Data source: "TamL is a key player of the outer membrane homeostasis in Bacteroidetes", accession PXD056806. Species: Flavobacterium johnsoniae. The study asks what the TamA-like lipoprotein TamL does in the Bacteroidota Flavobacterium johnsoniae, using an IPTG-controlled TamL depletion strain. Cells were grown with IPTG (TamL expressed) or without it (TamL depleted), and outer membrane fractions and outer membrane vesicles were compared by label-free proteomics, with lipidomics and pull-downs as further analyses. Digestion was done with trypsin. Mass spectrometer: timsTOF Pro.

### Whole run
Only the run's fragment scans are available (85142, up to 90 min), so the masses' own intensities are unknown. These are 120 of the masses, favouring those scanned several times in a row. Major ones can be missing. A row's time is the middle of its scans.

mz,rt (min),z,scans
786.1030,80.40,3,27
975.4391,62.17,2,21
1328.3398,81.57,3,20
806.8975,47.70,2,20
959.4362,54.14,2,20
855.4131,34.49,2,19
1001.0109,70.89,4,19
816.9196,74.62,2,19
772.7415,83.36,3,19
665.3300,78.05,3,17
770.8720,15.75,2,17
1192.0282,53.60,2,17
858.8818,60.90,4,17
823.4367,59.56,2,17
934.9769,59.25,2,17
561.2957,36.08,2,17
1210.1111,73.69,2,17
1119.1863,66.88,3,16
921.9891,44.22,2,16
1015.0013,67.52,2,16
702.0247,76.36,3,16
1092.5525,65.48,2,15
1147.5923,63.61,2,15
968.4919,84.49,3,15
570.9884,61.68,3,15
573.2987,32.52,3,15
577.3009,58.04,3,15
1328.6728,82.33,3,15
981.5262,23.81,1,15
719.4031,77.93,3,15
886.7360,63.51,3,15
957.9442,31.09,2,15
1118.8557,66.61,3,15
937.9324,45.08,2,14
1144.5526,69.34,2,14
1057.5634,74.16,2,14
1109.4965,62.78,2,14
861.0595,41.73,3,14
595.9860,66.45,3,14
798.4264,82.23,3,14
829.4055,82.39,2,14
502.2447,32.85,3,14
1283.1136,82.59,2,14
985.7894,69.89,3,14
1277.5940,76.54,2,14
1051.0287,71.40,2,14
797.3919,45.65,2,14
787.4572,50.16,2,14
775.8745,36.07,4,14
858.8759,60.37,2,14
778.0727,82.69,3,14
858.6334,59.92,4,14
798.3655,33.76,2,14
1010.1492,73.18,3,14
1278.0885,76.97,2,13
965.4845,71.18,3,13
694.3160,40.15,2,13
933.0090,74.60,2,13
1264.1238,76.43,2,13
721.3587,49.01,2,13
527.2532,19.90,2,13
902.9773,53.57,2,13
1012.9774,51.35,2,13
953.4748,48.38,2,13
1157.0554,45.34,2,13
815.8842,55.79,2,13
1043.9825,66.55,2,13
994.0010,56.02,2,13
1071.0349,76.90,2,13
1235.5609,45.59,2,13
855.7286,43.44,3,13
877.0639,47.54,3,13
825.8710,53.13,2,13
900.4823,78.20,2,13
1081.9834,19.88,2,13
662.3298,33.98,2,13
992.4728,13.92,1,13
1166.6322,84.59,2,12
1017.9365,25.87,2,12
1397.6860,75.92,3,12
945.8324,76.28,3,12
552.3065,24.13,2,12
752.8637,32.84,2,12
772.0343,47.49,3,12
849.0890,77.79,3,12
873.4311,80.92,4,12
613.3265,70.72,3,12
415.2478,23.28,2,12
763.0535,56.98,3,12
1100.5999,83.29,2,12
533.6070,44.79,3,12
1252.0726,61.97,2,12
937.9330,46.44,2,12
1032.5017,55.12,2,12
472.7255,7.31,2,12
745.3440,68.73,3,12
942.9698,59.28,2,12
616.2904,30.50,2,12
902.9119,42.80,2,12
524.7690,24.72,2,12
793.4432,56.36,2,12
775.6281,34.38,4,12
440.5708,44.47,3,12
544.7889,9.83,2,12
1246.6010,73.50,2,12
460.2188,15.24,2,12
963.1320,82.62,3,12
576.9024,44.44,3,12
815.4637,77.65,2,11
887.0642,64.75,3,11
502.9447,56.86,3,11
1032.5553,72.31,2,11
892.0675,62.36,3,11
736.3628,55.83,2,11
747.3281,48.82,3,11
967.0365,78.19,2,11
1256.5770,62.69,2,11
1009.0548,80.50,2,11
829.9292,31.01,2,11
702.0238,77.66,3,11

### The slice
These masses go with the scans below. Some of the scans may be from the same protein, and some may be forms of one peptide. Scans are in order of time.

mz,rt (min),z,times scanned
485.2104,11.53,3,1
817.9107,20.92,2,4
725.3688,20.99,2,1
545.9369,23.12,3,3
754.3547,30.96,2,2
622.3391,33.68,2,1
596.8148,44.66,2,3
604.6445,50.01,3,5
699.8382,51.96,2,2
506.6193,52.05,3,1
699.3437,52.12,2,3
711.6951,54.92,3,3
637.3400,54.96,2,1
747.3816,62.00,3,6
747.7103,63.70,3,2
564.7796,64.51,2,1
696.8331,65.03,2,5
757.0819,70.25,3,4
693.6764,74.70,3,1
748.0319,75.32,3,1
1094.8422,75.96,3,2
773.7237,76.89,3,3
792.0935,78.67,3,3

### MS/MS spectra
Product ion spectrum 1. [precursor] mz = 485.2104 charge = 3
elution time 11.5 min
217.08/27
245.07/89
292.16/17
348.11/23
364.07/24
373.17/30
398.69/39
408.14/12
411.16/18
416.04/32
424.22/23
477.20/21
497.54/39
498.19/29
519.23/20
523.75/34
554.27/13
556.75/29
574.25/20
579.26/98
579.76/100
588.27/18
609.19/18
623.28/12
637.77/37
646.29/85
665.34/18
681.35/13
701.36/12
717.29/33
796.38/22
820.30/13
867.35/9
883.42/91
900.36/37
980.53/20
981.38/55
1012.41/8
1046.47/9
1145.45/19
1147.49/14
Interpretation: YDEYSDKENYK (99%)
Annotation:
ion	m/z
y3	424.22
y5	681.35
y6	796.38
y6^2	398.69
y7	883.42
y8	1046.47
y8^2	523.75
y9^2	588.27
b3	408.14
y2-H2O	292.16
y9-H2O^2	579.26
y9-NH3^2	579.76
b8-H2O	1012.41

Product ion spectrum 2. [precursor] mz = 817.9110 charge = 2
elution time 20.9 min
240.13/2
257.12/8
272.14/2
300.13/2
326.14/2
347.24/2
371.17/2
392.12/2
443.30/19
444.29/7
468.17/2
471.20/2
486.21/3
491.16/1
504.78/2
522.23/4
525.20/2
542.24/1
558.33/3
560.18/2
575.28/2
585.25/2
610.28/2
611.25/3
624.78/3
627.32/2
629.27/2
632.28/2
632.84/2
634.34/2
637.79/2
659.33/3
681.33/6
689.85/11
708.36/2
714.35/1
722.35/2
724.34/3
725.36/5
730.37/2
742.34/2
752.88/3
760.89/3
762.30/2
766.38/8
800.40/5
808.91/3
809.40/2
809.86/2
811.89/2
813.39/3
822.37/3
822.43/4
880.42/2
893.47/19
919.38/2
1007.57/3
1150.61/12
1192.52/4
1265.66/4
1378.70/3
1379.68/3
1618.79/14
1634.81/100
Interpretation: NAANNGSIATYDPAKK (99%)
Annotation:
ion	m/z
y4	443.30
y5	558.33
y7	822.43
y8	893.47
y11	1150.61
y12^2	632.84
y13	1378.70
y13^2	689.85
y14^2	725.36
y15^2	760.89
b3	257.12
b4	371.17
b6	542.24
b7	629.27
b8	742.34
b9	813.39
b12	1192.52
y13-NH3^2	681.33
b6-NH3	525.20
b7-H2O	611.25
b8-H2O	724.34
a8	714.35
p-H2O^2	808.91
p-NH3^2	809.40
p	1634.81
internal-ANN	300.13

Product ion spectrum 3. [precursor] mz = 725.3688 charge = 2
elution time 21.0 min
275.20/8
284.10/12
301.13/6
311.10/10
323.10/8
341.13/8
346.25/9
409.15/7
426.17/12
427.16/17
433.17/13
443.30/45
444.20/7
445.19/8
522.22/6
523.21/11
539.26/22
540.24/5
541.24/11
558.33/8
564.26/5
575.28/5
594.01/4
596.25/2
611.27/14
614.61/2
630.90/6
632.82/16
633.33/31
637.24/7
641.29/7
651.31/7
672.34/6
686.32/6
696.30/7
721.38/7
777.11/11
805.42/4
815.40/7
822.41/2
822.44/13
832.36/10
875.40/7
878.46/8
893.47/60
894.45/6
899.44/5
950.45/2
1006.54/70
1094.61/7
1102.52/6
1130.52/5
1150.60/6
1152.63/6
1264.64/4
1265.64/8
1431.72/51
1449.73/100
Against scan 2, the neutral mass is about 185.08 Da lighter. The peaks in common include scan 2's y4, y5, y7, y8, y11 and y12^2.
Interpretation: ANNGSIATYDPAKK (99%)
Annotation:
ion	m/z
y2	275.20
y3	346.25
y4	443.30
y5	558.33
y6	721.38
y7	822.44
y8	893.47
y9	1006.54
y11	1150.60
y12	1264.64
y12^2	632.82
y7-NH3	805.42
b5-H2O	426.17
b5-NH3	427.16
b6-H2O	539.26
b6-NH3	540.24
b7-NH3	611.27
b9-NH3	875.40
p	1449.73

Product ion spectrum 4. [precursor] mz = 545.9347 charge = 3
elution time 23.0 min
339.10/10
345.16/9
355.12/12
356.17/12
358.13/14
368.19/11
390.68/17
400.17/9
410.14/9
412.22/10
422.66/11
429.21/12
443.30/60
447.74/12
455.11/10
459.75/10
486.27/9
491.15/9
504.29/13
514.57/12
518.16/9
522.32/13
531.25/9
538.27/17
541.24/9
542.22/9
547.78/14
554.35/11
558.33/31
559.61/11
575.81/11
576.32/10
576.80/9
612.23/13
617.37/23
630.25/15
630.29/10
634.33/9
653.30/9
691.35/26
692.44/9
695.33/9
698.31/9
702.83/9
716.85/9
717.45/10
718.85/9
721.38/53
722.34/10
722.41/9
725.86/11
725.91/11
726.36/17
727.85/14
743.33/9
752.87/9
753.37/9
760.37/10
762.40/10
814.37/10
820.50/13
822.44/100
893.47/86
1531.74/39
Against scan 2, the neutral mass is about 0.97 Da heavier. The peaks in common include scan 2's y4, y5, y7 and y8. Moved by the same mass, divided by the ion's charge: scan 2's b7 to 630.25, b8 to 743.33, b9 to 814.37, y14^2 to 725.86.
Interpretation: NAANN[+0.9840]GSIATYDPAKK (70%); or NAAN[+0.9840]NGSIATYDPAKK (15%); or N[+0.9840]AANNGSIATYDPAKK (10%)
These differ only in where the modification sits.
Annotation for the leading candidate:
ion	m/z
y4	443.30
y5	558.33
y6	721.38
y7	822.44
y8	893.47
y11^2	575.81
y14^2	725.86
b7	630.25
b8	743.33
b9	814.37
y14-H2O^2	716.85
y15-NH3^2	752.87
b7-H2O	612.23
y14^2+i	726.36
y15-NH3^2+i	753.37

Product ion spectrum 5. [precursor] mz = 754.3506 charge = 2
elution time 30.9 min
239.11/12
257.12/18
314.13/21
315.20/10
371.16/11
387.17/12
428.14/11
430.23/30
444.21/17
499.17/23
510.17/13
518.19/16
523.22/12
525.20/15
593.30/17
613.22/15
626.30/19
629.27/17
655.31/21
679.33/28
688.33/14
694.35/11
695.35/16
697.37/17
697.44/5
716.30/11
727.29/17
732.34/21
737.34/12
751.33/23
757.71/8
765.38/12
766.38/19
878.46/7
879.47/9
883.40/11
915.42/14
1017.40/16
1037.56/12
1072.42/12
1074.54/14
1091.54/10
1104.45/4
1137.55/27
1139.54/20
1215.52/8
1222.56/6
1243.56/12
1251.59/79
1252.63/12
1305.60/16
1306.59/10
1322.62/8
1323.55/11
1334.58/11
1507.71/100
Compared with scan 2, the neutral mass is about 127.12 Da lighter. Recurring here: scan 2's b3 and b4. Shifted by that mass, divided by the ion's charge: that scan's y13 to 1251.59 (y12 here), y13^2 to 626.30 (y12^2 here).
Interpretation: NAANN[+0.9840]GSIATYDPAK (95%)
Annotation:
ion	m/z
y3	315.20
y4	430.23
y5	593.30
y6	694.35
y7	765.38
y8	878.46
y11	1137.55
y12	1251.59
y12^2	626.30
y13	1322.62
b3	257.12
b4	371.16
b10	915.42
y13-NH3	1305.60
y14-H2O^2	688.33
b3-H2O	239.11
b6-H2O	525.20
b7-NH3	613.22
p	1507.71

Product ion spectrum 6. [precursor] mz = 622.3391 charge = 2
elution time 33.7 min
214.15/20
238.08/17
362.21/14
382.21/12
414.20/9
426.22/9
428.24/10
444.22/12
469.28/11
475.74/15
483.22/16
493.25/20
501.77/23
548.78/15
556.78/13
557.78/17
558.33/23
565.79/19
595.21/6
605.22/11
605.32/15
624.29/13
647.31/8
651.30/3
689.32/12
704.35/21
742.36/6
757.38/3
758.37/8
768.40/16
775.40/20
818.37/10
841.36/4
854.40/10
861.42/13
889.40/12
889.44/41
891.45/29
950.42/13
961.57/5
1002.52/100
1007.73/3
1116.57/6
Interpretation: IQLNANN[+0.9840]ITNK (50%); or IQLNAN[+0.9840]NITNK (25%); or IQLNANNITN[+0.9840]K (20%)
These differ only in where the modification sits.
Annotation for the leading candidate:
ion	m/z
y3	362.21
y6	704.35
y7	775.40
y8	889.44
y9	1002.52
y9^2	501.77
y10^2	565.79
b4	469.28
y7-H2O	757.38
y7-NH3	758.37
y9-NH3^2	493.25
y10-H2O^2	556.78
a2	214.15
internal-ANN[+0.9840]I	414.20

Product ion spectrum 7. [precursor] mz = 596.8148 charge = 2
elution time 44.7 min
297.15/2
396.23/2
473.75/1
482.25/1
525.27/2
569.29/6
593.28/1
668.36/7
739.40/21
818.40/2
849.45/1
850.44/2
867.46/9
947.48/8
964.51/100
Interpretation: DLPQAVSYATK (99%)
Annotation:
ion	m/z
y5	569.29
y6	668.36
y7	739.40
y8	867.46
y9	964.51
b5	525.27
y8-H2O	849.45
y8-NH3	850.44
y9-NH3	947.48
y9-H2O^2	473.75
internal-PQA	297.15
internal-PQAV	396.23

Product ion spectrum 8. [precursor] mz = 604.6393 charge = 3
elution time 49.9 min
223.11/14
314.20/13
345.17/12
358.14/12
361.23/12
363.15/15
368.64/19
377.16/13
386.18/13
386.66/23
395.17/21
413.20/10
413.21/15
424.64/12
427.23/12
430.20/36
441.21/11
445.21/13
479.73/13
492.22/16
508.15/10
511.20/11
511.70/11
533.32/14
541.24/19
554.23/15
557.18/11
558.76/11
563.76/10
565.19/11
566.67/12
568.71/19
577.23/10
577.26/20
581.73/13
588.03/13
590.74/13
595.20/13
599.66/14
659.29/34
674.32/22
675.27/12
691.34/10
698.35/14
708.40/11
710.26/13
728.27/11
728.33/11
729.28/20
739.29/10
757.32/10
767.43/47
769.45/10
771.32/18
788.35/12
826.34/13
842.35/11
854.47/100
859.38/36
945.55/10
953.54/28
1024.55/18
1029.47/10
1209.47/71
Interpretation: ITSENNEAVSYASVSIK (90%)
Annotation:
ion	m/z
y5	533.32
y7	767.43
y8	854.47
y9	953.54
y10	1024.55
y13^2	691.34
b6	659.29
b7	788.35
b8	859.38
b4-H2O	413.20
b7-NH3	771.32
b8-NH3	842.35
internal-ENN	358.14

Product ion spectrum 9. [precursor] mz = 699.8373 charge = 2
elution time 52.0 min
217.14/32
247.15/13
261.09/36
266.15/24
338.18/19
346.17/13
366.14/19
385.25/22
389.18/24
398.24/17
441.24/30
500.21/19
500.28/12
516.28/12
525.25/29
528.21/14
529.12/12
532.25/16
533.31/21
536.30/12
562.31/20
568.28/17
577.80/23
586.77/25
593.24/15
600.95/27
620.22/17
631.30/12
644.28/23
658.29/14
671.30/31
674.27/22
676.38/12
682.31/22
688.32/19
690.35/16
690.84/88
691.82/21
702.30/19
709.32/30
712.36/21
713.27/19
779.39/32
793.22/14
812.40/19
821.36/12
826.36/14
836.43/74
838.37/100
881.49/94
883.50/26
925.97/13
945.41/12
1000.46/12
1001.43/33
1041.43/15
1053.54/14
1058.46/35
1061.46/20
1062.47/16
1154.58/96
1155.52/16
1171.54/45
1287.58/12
Interpretation: LNLGYENAN[+0.9840]SFR (45%); or LNLGYEN[+0.9840]ANSFR (30%); or another sequence or form (25%)
These differ only in where the modification sits.
Annotation for the leading candidate:
ion	m/z
y6	709.32
y7	838.37
y8	1001.43
y9	1058.46
y10	1171.54
b4	398.24
b6	690.35
y7-NH3	821.36
y9-NH3	1041.43
p-H2O^2	690.84

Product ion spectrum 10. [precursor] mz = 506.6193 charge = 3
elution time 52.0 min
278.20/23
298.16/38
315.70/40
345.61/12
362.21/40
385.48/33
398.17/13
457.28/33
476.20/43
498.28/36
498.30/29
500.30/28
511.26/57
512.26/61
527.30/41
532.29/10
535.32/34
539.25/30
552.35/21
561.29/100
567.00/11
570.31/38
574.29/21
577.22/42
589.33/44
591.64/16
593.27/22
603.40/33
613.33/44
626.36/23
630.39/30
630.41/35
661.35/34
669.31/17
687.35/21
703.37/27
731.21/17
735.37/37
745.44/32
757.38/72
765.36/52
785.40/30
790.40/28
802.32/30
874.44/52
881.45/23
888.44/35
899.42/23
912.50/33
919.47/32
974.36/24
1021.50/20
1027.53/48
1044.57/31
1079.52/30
Interpretation: FKIQLNANNITNK (90%)
Annotation:
ion	m/z
y3	362.21
y5	589.33
y6	703.37
y8	888.44
b5	630.39
b5^2	315.70
y4-H2O	457.28
y7-NH3	757.38
y11-NH3^2	613.33
b8-NH3	912.50
b10-NH3^2	570.31

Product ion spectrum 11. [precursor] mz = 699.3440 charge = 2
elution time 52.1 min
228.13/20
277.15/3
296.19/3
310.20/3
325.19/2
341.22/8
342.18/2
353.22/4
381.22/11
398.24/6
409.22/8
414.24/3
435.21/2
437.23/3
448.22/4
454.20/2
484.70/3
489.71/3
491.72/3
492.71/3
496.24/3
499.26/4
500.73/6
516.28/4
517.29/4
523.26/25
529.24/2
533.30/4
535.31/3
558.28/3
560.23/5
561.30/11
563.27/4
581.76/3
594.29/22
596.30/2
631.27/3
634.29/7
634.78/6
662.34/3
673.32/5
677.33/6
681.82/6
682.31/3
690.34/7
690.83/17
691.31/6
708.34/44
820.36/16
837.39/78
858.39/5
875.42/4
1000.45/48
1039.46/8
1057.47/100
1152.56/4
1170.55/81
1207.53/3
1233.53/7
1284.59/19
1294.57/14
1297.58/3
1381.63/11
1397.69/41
Interpretation: LNLGYENANSFR (99%)
Annotation:
ion	m/z
y3	409.22
y4	523.26
y5	594.29
y6	708.34
y7	837.39
y8	1000.45
y8^2	500.73
y9	1057.47
y9^2	529.24
y10	1170.55
y11	1284.59
b2	228.13
b3	341.22
b4	398.24
b5	561.30
b6	690.34
b8	875.42
y6-NH3	691.31
y7-NH3	820.36
y8-H2O^2	491.72
y9-H2O	1039.46
y10-H2O	1152.56
y11-NH3^2	634.29
b4-NH3	381.22
b6-NH3	673.32
b8-NH3	858.39
a5	533.30
p-NH3^2	690.83
p	1397.69
internal-NLGY	448.22

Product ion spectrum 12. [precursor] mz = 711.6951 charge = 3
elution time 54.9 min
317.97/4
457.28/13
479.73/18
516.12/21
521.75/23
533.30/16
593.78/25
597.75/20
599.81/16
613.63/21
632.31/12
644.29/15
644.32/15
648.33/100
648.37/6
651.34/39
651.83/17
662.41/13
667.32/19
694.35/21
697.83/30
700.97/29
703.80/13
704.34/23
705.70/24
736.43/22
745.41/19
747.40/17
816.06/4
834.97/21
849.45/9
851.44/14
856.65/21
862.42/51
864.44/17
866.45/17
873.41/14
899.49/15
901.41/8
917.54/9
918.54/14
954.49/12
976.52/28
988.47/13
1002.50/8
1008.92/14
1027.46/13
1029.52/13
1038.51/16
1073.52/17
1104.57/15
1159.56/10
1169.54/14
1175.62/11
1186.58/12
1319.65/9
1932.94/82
Interpretation: SIGQEESKGIEIDVN[+0.9840]GSITR (90%)
Annotation:
ion	m/z
y5	533.30
y6	648.33
y7	747.40
y8	862.42
y10	1104.57
y14^2	745.41
y18	1932.94
b6	644.29
b10	1029.52
p-H2O^3	705.70

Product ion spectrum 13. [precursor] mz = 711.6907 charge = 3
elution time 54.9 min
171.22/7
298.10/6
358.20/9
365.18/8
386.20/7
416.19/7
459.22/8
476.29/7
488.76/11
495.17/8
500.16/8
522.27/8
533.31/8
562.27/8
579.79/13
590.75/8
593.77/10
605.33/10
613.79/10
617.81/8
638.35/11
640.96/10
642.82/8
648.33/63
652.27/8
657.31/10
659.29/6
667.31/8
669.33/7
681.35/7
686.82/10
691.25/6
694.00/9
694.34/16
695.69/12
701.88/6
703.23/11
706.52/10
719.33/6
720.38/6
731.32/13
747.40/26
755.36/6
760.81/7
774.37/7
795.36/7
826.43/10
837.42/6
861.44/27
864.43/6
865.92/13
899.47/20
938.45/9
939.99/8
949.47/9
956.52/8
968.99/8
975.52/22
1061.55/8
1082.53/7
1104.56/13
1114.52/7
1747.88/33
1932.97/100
Same precursor as scan 12 and at about the same time. The peaks in common include that scan's y5, y6, y7, y10 and y18.
Interpretation: SIGQEESKGIEIDVN[+0.9840]GSITR (90%)
Annotation:
ion	m/z
y5	533.31
y6	648.33
y7	747.40
y9	975.52
y10	1104.56
y13^2	701.88
y16	1747.88
y18	1932.97
b4	386.20
b7	731.32
b11^2	579.79
y16-NH3^2	865.92

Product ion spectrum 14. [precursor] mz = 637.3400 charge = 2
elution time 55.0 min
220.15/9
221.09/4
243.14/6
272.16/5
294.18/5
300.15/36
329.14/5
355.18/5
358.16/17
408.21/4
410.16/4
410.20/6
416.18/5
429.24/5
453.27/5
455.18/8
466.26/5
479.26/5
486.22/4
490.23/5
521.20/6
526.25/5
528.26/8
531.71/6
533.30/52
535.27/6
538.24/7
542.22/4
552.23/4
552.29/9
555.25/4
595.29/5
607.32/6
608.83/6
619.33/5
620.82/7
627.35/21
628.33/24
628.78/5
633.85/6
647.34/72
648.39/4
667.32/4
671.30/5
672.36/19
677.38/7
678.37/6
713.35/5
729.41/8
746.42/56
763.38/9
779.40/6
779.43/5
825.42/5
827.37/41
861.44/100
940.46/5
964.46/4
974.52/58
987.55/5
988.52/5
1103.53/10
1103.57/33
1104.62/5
Interpretation: GIEIDVNGSITR (99%)
Annotation:
ion	m/z
y5	533.30
y6	647.34
y7	746.42
y8	861.44
y9	974.52
y10	1103.57
y10^2	552.29
y11^2	608.83
b3	300.15
b5	528.26
a3	272.16
p-H2O^2	628.33
internal-DVN	329.14
internal-EID	358.16

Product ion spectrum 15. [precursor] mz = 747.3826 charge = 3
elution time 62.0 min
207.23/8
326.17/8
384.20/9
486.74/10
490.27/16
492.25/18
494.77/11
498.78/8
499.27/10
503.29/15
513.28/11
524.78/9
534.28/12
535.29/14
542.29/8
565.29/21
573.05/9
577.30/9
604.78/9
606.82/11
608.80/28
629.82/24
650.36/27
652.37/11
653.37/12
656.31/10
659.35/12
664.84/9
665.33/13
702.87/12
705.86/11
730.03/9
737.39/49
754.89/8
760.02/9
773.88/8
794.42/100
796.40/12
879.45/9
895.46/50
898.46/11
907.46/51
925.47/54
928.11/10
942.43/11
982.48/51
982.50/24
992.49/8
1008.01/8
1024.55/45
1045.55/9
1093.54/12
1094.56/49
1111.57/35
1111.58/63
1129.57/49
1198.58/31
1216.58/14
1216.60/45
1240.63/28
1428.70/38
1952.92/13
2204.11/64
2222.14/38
Interpretation: KPLDQAANSVSFSTGSFNTLR (99%)
Annotation:
ion	m/z
y4	503.29
y5	650.36
y6	737.39
y7	794.42
y8	895.46
y9	982.50
y10	1129.57
y10^2	565.29
y11	1216.60
y11^2	608.80
y19^2	1008.01
b6	653.37
b9	925.47
b10	1024.55
b11	1111.58
b12^2	629.82
b19	1952.92
y10-H2O	1111.57
y11-H2O	1198.58
b9-H2O	907.46
b11-NH3	1094.56
b12-H2O	1240.63
b13-NH3^2	664.84
b14-H2O	1428.70
internal-PLD	326.17

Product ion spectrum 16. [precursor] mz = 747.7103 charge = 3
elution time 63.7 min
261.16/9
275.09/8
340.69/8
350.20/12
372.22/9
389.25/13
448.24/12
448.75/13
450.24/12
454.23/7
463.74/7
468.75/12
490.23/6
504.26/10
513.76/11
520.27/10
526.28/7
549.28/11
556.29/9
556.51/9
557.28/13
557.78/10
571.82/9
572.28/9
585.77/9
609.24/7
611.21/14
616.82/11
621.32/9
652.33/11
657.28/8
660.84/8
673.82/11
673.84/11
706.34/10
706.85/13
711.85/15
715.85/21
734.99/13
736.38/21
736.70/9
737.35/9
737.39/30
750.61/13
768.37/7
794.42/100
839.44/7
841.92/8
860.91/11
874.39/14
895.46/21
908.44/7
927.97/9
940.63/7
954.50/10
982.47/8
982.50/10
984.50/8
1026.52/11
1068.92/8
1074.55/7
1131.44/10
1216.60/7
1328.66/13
Relative to scan 15, this peptide measures about 0.98 Da heavier. Recurring here: that scan's y6, y7, y8, y9 and y11.
Interpretation: KPLDQAAN[+0.9840]SVSFSTGSFNTLR (55%); or KPLDQ[+0.9840]AANSVSFSTGSFNTLR (30%); or another sequence or form (15%)
These differ only in where the modification sits.
Annotation for the leading candidate:
ion	m/z
y3	389.25
y6	737.39
y7	794.42
y8	895.46
y8^2	448.24
y9	982.50
y11	1216.60
b8	839.44
b9^2	463.74
b13^2	673.84
y3-NH3	372.22
b9-H2O	908.44
b10-H2O^2	504.26
b12-H2O^2	621.32
b13-H2O	1328.66
b14-NH3^2	715.85
b17-H2O^2	860.91
internal-PLDQ	454.23

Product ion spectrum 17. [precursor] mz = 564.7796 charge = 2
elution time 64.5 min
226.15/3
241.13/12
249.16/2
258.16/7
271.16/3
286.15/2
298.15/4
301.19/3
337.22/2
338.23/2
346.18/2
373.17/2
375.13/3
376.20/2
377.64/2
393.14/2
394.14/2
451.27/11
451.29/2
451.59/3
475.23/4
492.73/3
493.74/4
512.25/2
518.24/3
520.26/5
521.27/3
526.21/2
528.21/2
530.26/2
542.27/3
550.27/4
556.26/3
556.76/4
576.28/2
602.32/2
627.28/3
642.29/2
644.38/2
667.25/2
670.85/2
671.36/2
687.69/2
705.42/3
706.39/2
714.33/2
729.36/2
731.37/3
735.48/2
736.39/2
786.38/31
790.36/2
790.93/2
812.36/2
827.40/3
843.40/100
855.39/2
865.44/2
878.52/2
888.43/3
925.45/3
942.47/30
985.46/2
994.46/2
Interpretation: WVGGYDYIR (98%)
Annotation:
ion	m/z
y3	451.27
y5	729.36
y6	786.38
y7	843.40
y8	942.47
b2	286.15
y8-NH3	925.45
a2	258.16
p-NH3^2	556.26
p-NH3^2+i	556.76

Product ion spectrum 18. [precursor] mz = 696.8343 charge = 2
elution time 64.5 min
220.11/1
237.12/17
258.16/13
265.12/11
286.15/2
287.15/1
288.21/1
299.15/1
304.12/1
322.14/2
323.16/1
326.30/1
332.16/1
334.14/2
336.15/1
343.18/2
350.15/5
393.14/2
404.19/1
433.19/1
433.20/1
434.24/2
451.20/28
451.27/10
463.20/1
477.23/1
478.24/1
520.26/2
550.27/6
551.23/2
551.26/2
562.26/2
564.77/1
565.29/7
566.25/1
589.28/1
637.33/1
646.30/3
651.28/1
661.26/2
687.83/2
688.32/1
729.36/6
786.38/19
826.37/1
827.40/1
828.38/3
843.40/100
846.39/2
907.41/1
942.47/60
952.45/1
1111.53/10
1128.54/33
Against scan 17, this peptide measures about 264.11 Da heavier. Shared peaks include scan 17's y3, y5, y6, y7 and y8. Moved by the same mass: that scan's b2 to 550.27 (b4 here).
Interpretation: TYWVGGYDYIR (99%)
Annotation:
ion	m/z
y2	288.21
y3	451.27
y5	729.36
y6	786.38
y7	843.40
y8	942.47
y9	1128.54
y9^2	564.77
b2	265.12
b3	451.20
b4	550.27
y3-NH3	434.24
y7-NH3	826.37
y9-NH3	1111.53
b3-H2O	433.19
b5-H2O	589.28
b6-H2O	646.30
a2	237.12
p-H2O^2	687.83
p-NH3^2	688.32
internal-WVG	343.18
internal-YW	350.15
internal-GGYD	393.14

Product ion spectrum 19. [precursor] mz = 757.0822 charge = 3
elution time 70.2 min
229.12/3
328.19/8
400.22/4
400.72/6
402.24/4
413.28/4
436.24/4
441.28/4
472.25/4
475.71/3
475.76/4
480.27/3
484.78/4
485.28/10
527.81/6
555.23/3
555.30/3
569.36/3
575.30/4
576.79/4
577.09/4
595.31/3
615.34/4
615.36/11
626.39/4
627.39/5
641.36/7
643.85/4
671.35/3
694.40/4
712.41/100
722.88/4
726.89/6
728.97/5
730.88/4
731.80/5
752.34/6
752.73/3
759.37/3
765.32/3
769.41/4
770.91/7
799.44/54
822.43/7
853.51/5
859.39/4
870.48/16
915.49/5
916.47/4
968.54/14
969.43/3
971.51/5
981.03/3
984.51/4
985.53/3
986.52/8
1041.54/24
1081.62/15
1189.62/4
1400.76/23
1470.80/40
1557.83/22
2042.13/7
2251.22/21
Interpretation: VEVLKGPSSALFGNASPGGVLNR (99%)
Annotation:
ion	m/z
y3	402.24
y6	615.36
y7	712.41
y8	799.44
y8^2	400.22
y9	870.48
y10	984.51
y11	1041.54
y17^2	822.43
y20^2	971.51
b2	229.12
b3	328.19
b4	441.28
b5	569.36
b6	626.39
b10	968.54
b10^2	484.78
b11	1081.62
b15	1470.80
b16	1557.83
b10-H2O^2	475.76
b15-H2O^2	726.89
b16-NH3^2	770.91
a4	413.28

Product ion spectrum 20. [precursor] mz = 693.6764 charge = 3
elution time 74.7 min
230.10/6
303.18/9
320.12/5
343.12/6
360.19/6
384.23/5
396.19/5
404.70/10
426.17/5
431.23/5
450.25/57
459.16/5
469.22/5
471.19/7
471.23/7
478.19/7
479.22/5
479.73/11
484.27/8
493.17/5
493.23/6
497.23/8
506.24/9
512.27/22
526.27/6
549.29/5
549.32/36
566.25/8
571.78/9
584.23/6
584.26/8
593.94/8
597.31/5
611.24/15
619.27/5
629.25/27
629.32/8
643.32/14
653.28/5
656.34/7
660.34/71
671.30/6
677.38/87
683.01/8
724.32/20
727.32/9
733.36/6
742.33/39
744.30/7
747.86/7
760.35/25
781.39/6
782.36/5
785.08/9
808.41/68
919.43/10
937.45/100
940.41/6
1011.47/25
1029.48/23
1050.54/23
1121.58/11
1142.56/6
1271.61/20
Interpretation: ASAGDGSTIPTAIEMQVFQR (90%)
Annotation:
ion	m/z
y2	303.18
y3	450.25
y4	549.32
y5	677.38
y6	808.41
y7	937.45
y7^2	469.22
y8	1050.54
y9	1121.58
y11^2	660.34
b9	760.35
b12	1029.48
b13	1142.56
b14	1271.61
y6-NH3^2	396.19
y7-H2O	919.43
b8-H2O	629.25
b9-H2O	742.33
b12-H2O	1011.47
internal-MQVF	506.24
internal-PTAIE	512.27

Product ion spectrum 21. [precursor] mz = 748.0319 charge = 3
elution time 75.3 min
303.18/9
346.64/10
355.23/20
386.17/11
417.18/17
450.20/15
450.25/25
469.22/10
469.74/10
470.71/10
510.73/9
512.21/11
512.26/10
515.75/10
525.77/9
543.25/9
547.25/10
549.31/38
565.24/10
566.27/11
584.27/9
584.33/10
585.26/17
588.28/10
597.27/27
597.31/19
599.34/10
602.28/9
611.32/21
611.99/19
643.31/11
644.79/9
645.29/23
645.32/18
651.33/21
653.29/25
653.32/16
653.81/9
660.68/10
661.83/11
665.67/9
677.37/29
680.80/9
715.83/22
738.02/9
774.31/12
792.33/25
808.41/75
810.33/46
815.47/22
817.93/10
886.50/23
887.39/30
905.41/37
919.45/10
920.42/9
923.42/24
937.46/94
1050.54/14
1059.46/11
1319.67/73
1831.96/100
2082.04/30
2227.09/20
Compared with scan 20, this peptide measures about 163.07 Da heavier. The peaks in common include scan 20's y2, y3, y4, y5, y6, y7, y7^2 and y8. Shifted by that mass: scan 20's b9 to 923.42 (b10 here).
Interpretation: YASAGDGSTIPTAIEMQVFQR (99%)
Annotation:
ion	m/z
y2	303.18
y3	450.25
y4	549.31
y5	677.37
y6	808.41
y7	937.46
y7^2	469.22
y8	1050.54
y8^2	525.77
y11	1319.67
b5	450.20
b9	810.33
b10	923.42
y7-H2O	919.45
y7-NH3	920.42
y11-H2O^2	651.33
b9-H2O	792.33
b10-H2O	905.41
internal-PTAIEM	643.31

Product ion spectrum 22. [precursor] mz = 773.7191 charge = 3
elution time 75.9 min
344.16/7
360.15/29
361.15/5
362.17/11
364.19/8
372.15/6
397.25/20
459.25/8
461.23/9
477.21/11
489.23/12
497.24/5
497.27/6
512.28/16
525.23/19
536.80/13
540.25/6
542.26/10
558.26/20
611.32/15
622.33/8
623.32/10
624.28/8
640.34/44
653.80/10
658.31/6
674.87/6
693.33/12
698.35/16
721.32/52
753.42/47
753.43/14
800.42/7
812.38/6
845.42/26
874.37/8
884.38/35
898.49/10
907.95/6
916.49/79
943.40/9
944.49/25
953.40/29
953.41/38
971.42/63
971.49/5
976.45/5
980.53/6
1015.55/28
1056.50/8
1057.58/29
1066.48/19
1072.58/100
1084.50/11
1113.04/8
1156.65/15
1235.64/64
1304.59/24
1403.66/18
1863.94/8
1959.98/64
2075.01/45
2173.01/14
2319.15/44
Interpretation: PFDPTYYSLYGVYLQDHIK (99%)
Annotation:
ion	m/z
y3	397.25
y4	512.28
y5	640.34
y6	753.42
y7	916.49
y8	1015.55
y9	1072.58
y9^2	536.80
y10	1235.64
y11^2	674.87
y16	1959.98
y17	2075.01
b3	360.15
b5	558.26
b6	721.32
b7	884.38
b8	971.42
b9	1084.50
b11	1304.59
b12	1403.66
b18	2173.01
y5-H2O	622.33
y5-NH3	623.32
y7-H2O	898.49
y16-H2O^2	971.49
b5-H2O	540.25
b8-H2O	953.41
b9-H2O	1066.48
a6	693.33
p	2319.15
internal-PTY-H2O	344.16
internal-PTY	362.17
internal-YSL	364.19
internal-PTYY	525.23

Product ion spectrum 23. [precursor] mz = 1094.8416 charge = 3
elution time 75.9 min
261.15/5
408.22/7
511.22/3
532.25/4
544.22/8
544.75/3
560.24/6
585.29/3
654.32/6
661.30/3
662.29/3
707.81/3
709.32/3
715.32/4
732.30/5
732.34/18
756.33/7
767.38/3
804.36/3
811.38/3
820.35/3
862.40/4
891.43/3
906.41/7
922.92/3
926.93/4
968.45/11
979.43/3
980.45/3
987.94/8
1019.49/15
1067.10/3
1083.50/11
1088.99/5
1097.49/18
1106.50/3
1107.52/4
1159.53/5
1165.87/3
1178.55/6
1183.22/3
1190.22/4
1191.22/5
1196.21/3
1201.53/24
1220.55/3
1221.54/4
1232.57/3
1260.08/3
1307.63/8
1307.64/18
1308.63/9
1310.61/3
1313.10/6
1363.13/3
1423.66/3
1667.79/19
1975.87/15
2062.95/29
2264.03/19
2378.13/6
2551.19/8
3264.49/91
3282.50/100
Interpretation: GYNPQTASSLSNPNAGGPFDPLESNMVEFGGK (90%)
Annotation:
ion	m/z
y3	261.15
y4	408.22
y7	767.38
y9	968.45
y10	1097.49
y12	1307.63
y12^2	654.32
y16^2	862.40
y20	2062.95
y21^2	1088.99
y22	2264.03
y24^2	1232.57
y25	2551.19
b5	560.24
b6	661.30
b7	732.34
b9	906.41
b10	1019.49
b11	1106.50
b12	1220.55
b20	1975.87
a5	532.25
p	3282.50
b12+i	1221.54
y12+i	1308.63

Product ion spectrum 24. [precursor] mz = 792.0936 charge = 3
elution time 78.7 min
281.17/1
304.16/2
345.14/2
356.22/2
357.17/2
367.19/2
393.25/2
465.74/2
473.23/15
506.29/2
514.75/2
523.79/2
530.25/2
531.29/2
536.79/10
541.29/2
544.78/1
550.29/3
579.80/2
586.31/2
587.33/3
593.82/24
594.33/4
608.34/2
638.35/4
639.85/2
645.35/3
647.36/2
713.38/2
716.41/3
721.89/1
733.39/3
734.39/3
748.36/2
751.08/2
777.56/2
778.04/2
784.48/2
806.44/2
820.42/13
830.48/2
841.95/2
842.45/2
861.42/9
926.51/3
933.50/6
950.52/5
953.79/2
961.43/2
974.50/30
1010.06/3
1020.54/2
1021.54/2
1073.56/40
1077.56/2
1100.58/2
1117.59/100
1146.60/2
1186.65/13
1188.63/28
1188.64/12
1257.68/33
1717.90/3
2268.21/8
Interpretation: DLQFDKNIVIAPSLSFLPNDK (99%)
Annotation:
ion	m/z
y4	473.23
y5	586.31
y6	733.39
y6^2	367.19
y7	820.42
y8	933.50
y9	1020.54
y10	1117.59
y11	1188.63
b3	357.17
b7	861.42
b8	974.50
b9	1073.56
b10	1186.65
b10^2	593.82
b11	1257.68
y10-NH3	1100.58
y10-H2O^2	550.29
internal-PSLSFL	645.35
y9+i	1021.54

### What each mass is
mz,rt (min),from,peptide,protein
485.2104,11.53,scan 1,YDEYSDKENYK,TonB-dependent siderophore receptor (A5FCM0)
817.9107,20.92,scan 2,NAANNGSIATYDPAKK,TonB-dependent siderophore receptor (A5FCM0)
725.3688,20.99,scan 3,ANNGSIATYDPAKK,TonB-dependent siderophore receptor (A5FCM0)
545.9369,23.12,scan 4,NAANN[+0.9840]GSIATYDPAKK (site uncertain),TonB-dependent siderophore receptor (A5FCM0)
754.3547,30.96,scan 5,NAANN[+0.9840]GSIATYDPAK,TonB-dependent siderophore receptor (A5FCM0)
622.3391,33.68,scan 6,IQLNANN[+0.9840]ITNK (site uncertain),TonB-dependent siderophore receptor (A5FCM0)
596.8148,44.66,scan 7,DLPQAVSYATK,TonB-dependent siderophore receptor (A5FCM0)
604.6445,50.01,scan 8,ITSENNEAVSYASVSIK,TonB-dependent siderophore receptor (A5FCM0)
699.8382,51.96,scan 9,LNLGYENAN[+0.9840]SFR (only a guess),"TonB-dependent siderophore receptor (A5FCM0), if the peptide is right"
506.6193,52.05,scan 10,FKIQLNANNITNK,TonB-dependent siderophore receptor (A5FCM0)
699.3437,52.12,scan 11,LNLGYENANSFR,TonB-dependent siderophore receptor (A5FCM0)
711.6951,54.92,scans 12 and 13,SIGQEESKGIEIDVN[+0.9840]GSITR,TonB-dependent siderophore receptor (A5FCM0)
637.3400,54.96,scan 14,GIEIDVNGSITR,TonB-dependent siderophore receptor (A5FCM0)
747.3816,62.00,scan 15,KPLDQAANSVSFSTGSFNTLR,TonB-dependent siderophore receptor (A5FCM0)
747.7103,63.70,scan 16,KPLDQAAN[+0.9840]SVSFSTGSFNTLR (site uncertain),TonB-dependent siderophore receptor (A5FCM0)
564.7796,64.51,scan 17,WVGGYDYIR,TonB-dependent siderophore receptor (A5FCM0)
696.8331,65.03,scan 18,TYWVGGYDYIR,TonB-dependent siderophore receptor (A5FCM0)
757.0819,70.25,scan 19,VEVLKGPSSALFGNASPGGVLNR,TonB-dependent siderophore receptor (A5FCM0)
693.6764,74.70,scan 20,ASAGDGSTIPTAIEMQVFQR,TonB-dependent siderophore receptor (A5FCM0)
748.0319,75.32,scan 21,YASAGDGSTIPTAIEMQVFQR,TonB-dependent siderophore receptor (A5FCM0)
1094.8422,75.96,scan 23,GYNPQTASSLSNPNAGGPFDPLESNMVEFGGK,TonB-dependent siderophore receptor (A5FCM0)
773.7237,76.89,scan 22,PFDPTYYSLYGVYLQDHIK,TonB-dependent siderophore receptor (A5FCM0)
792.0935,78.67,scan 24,DLQFDKNIVIAPSLSFLPNDK,TonB-dependent siderophore receptor (A5FCM0)

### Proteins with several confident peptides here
- Scans 1, 2, 3, 4, 5, 6, 7, 8, 10, 11, 12, 13, 14, 15, 16, 17, 18, 19, 20, 21, 22, 23 and 24: 20 peptides of TonB-dependent siderophore receptor (Fjoh_4039, A5FCM0). These scans cover residues 27-43, 134-144, 211-233, 237-257, 276-308, 394-414, 465-480, 521-539, 551-561, 596-627, 664-683 and 774-797 of its 814 residues. Scan 9 may belong here too.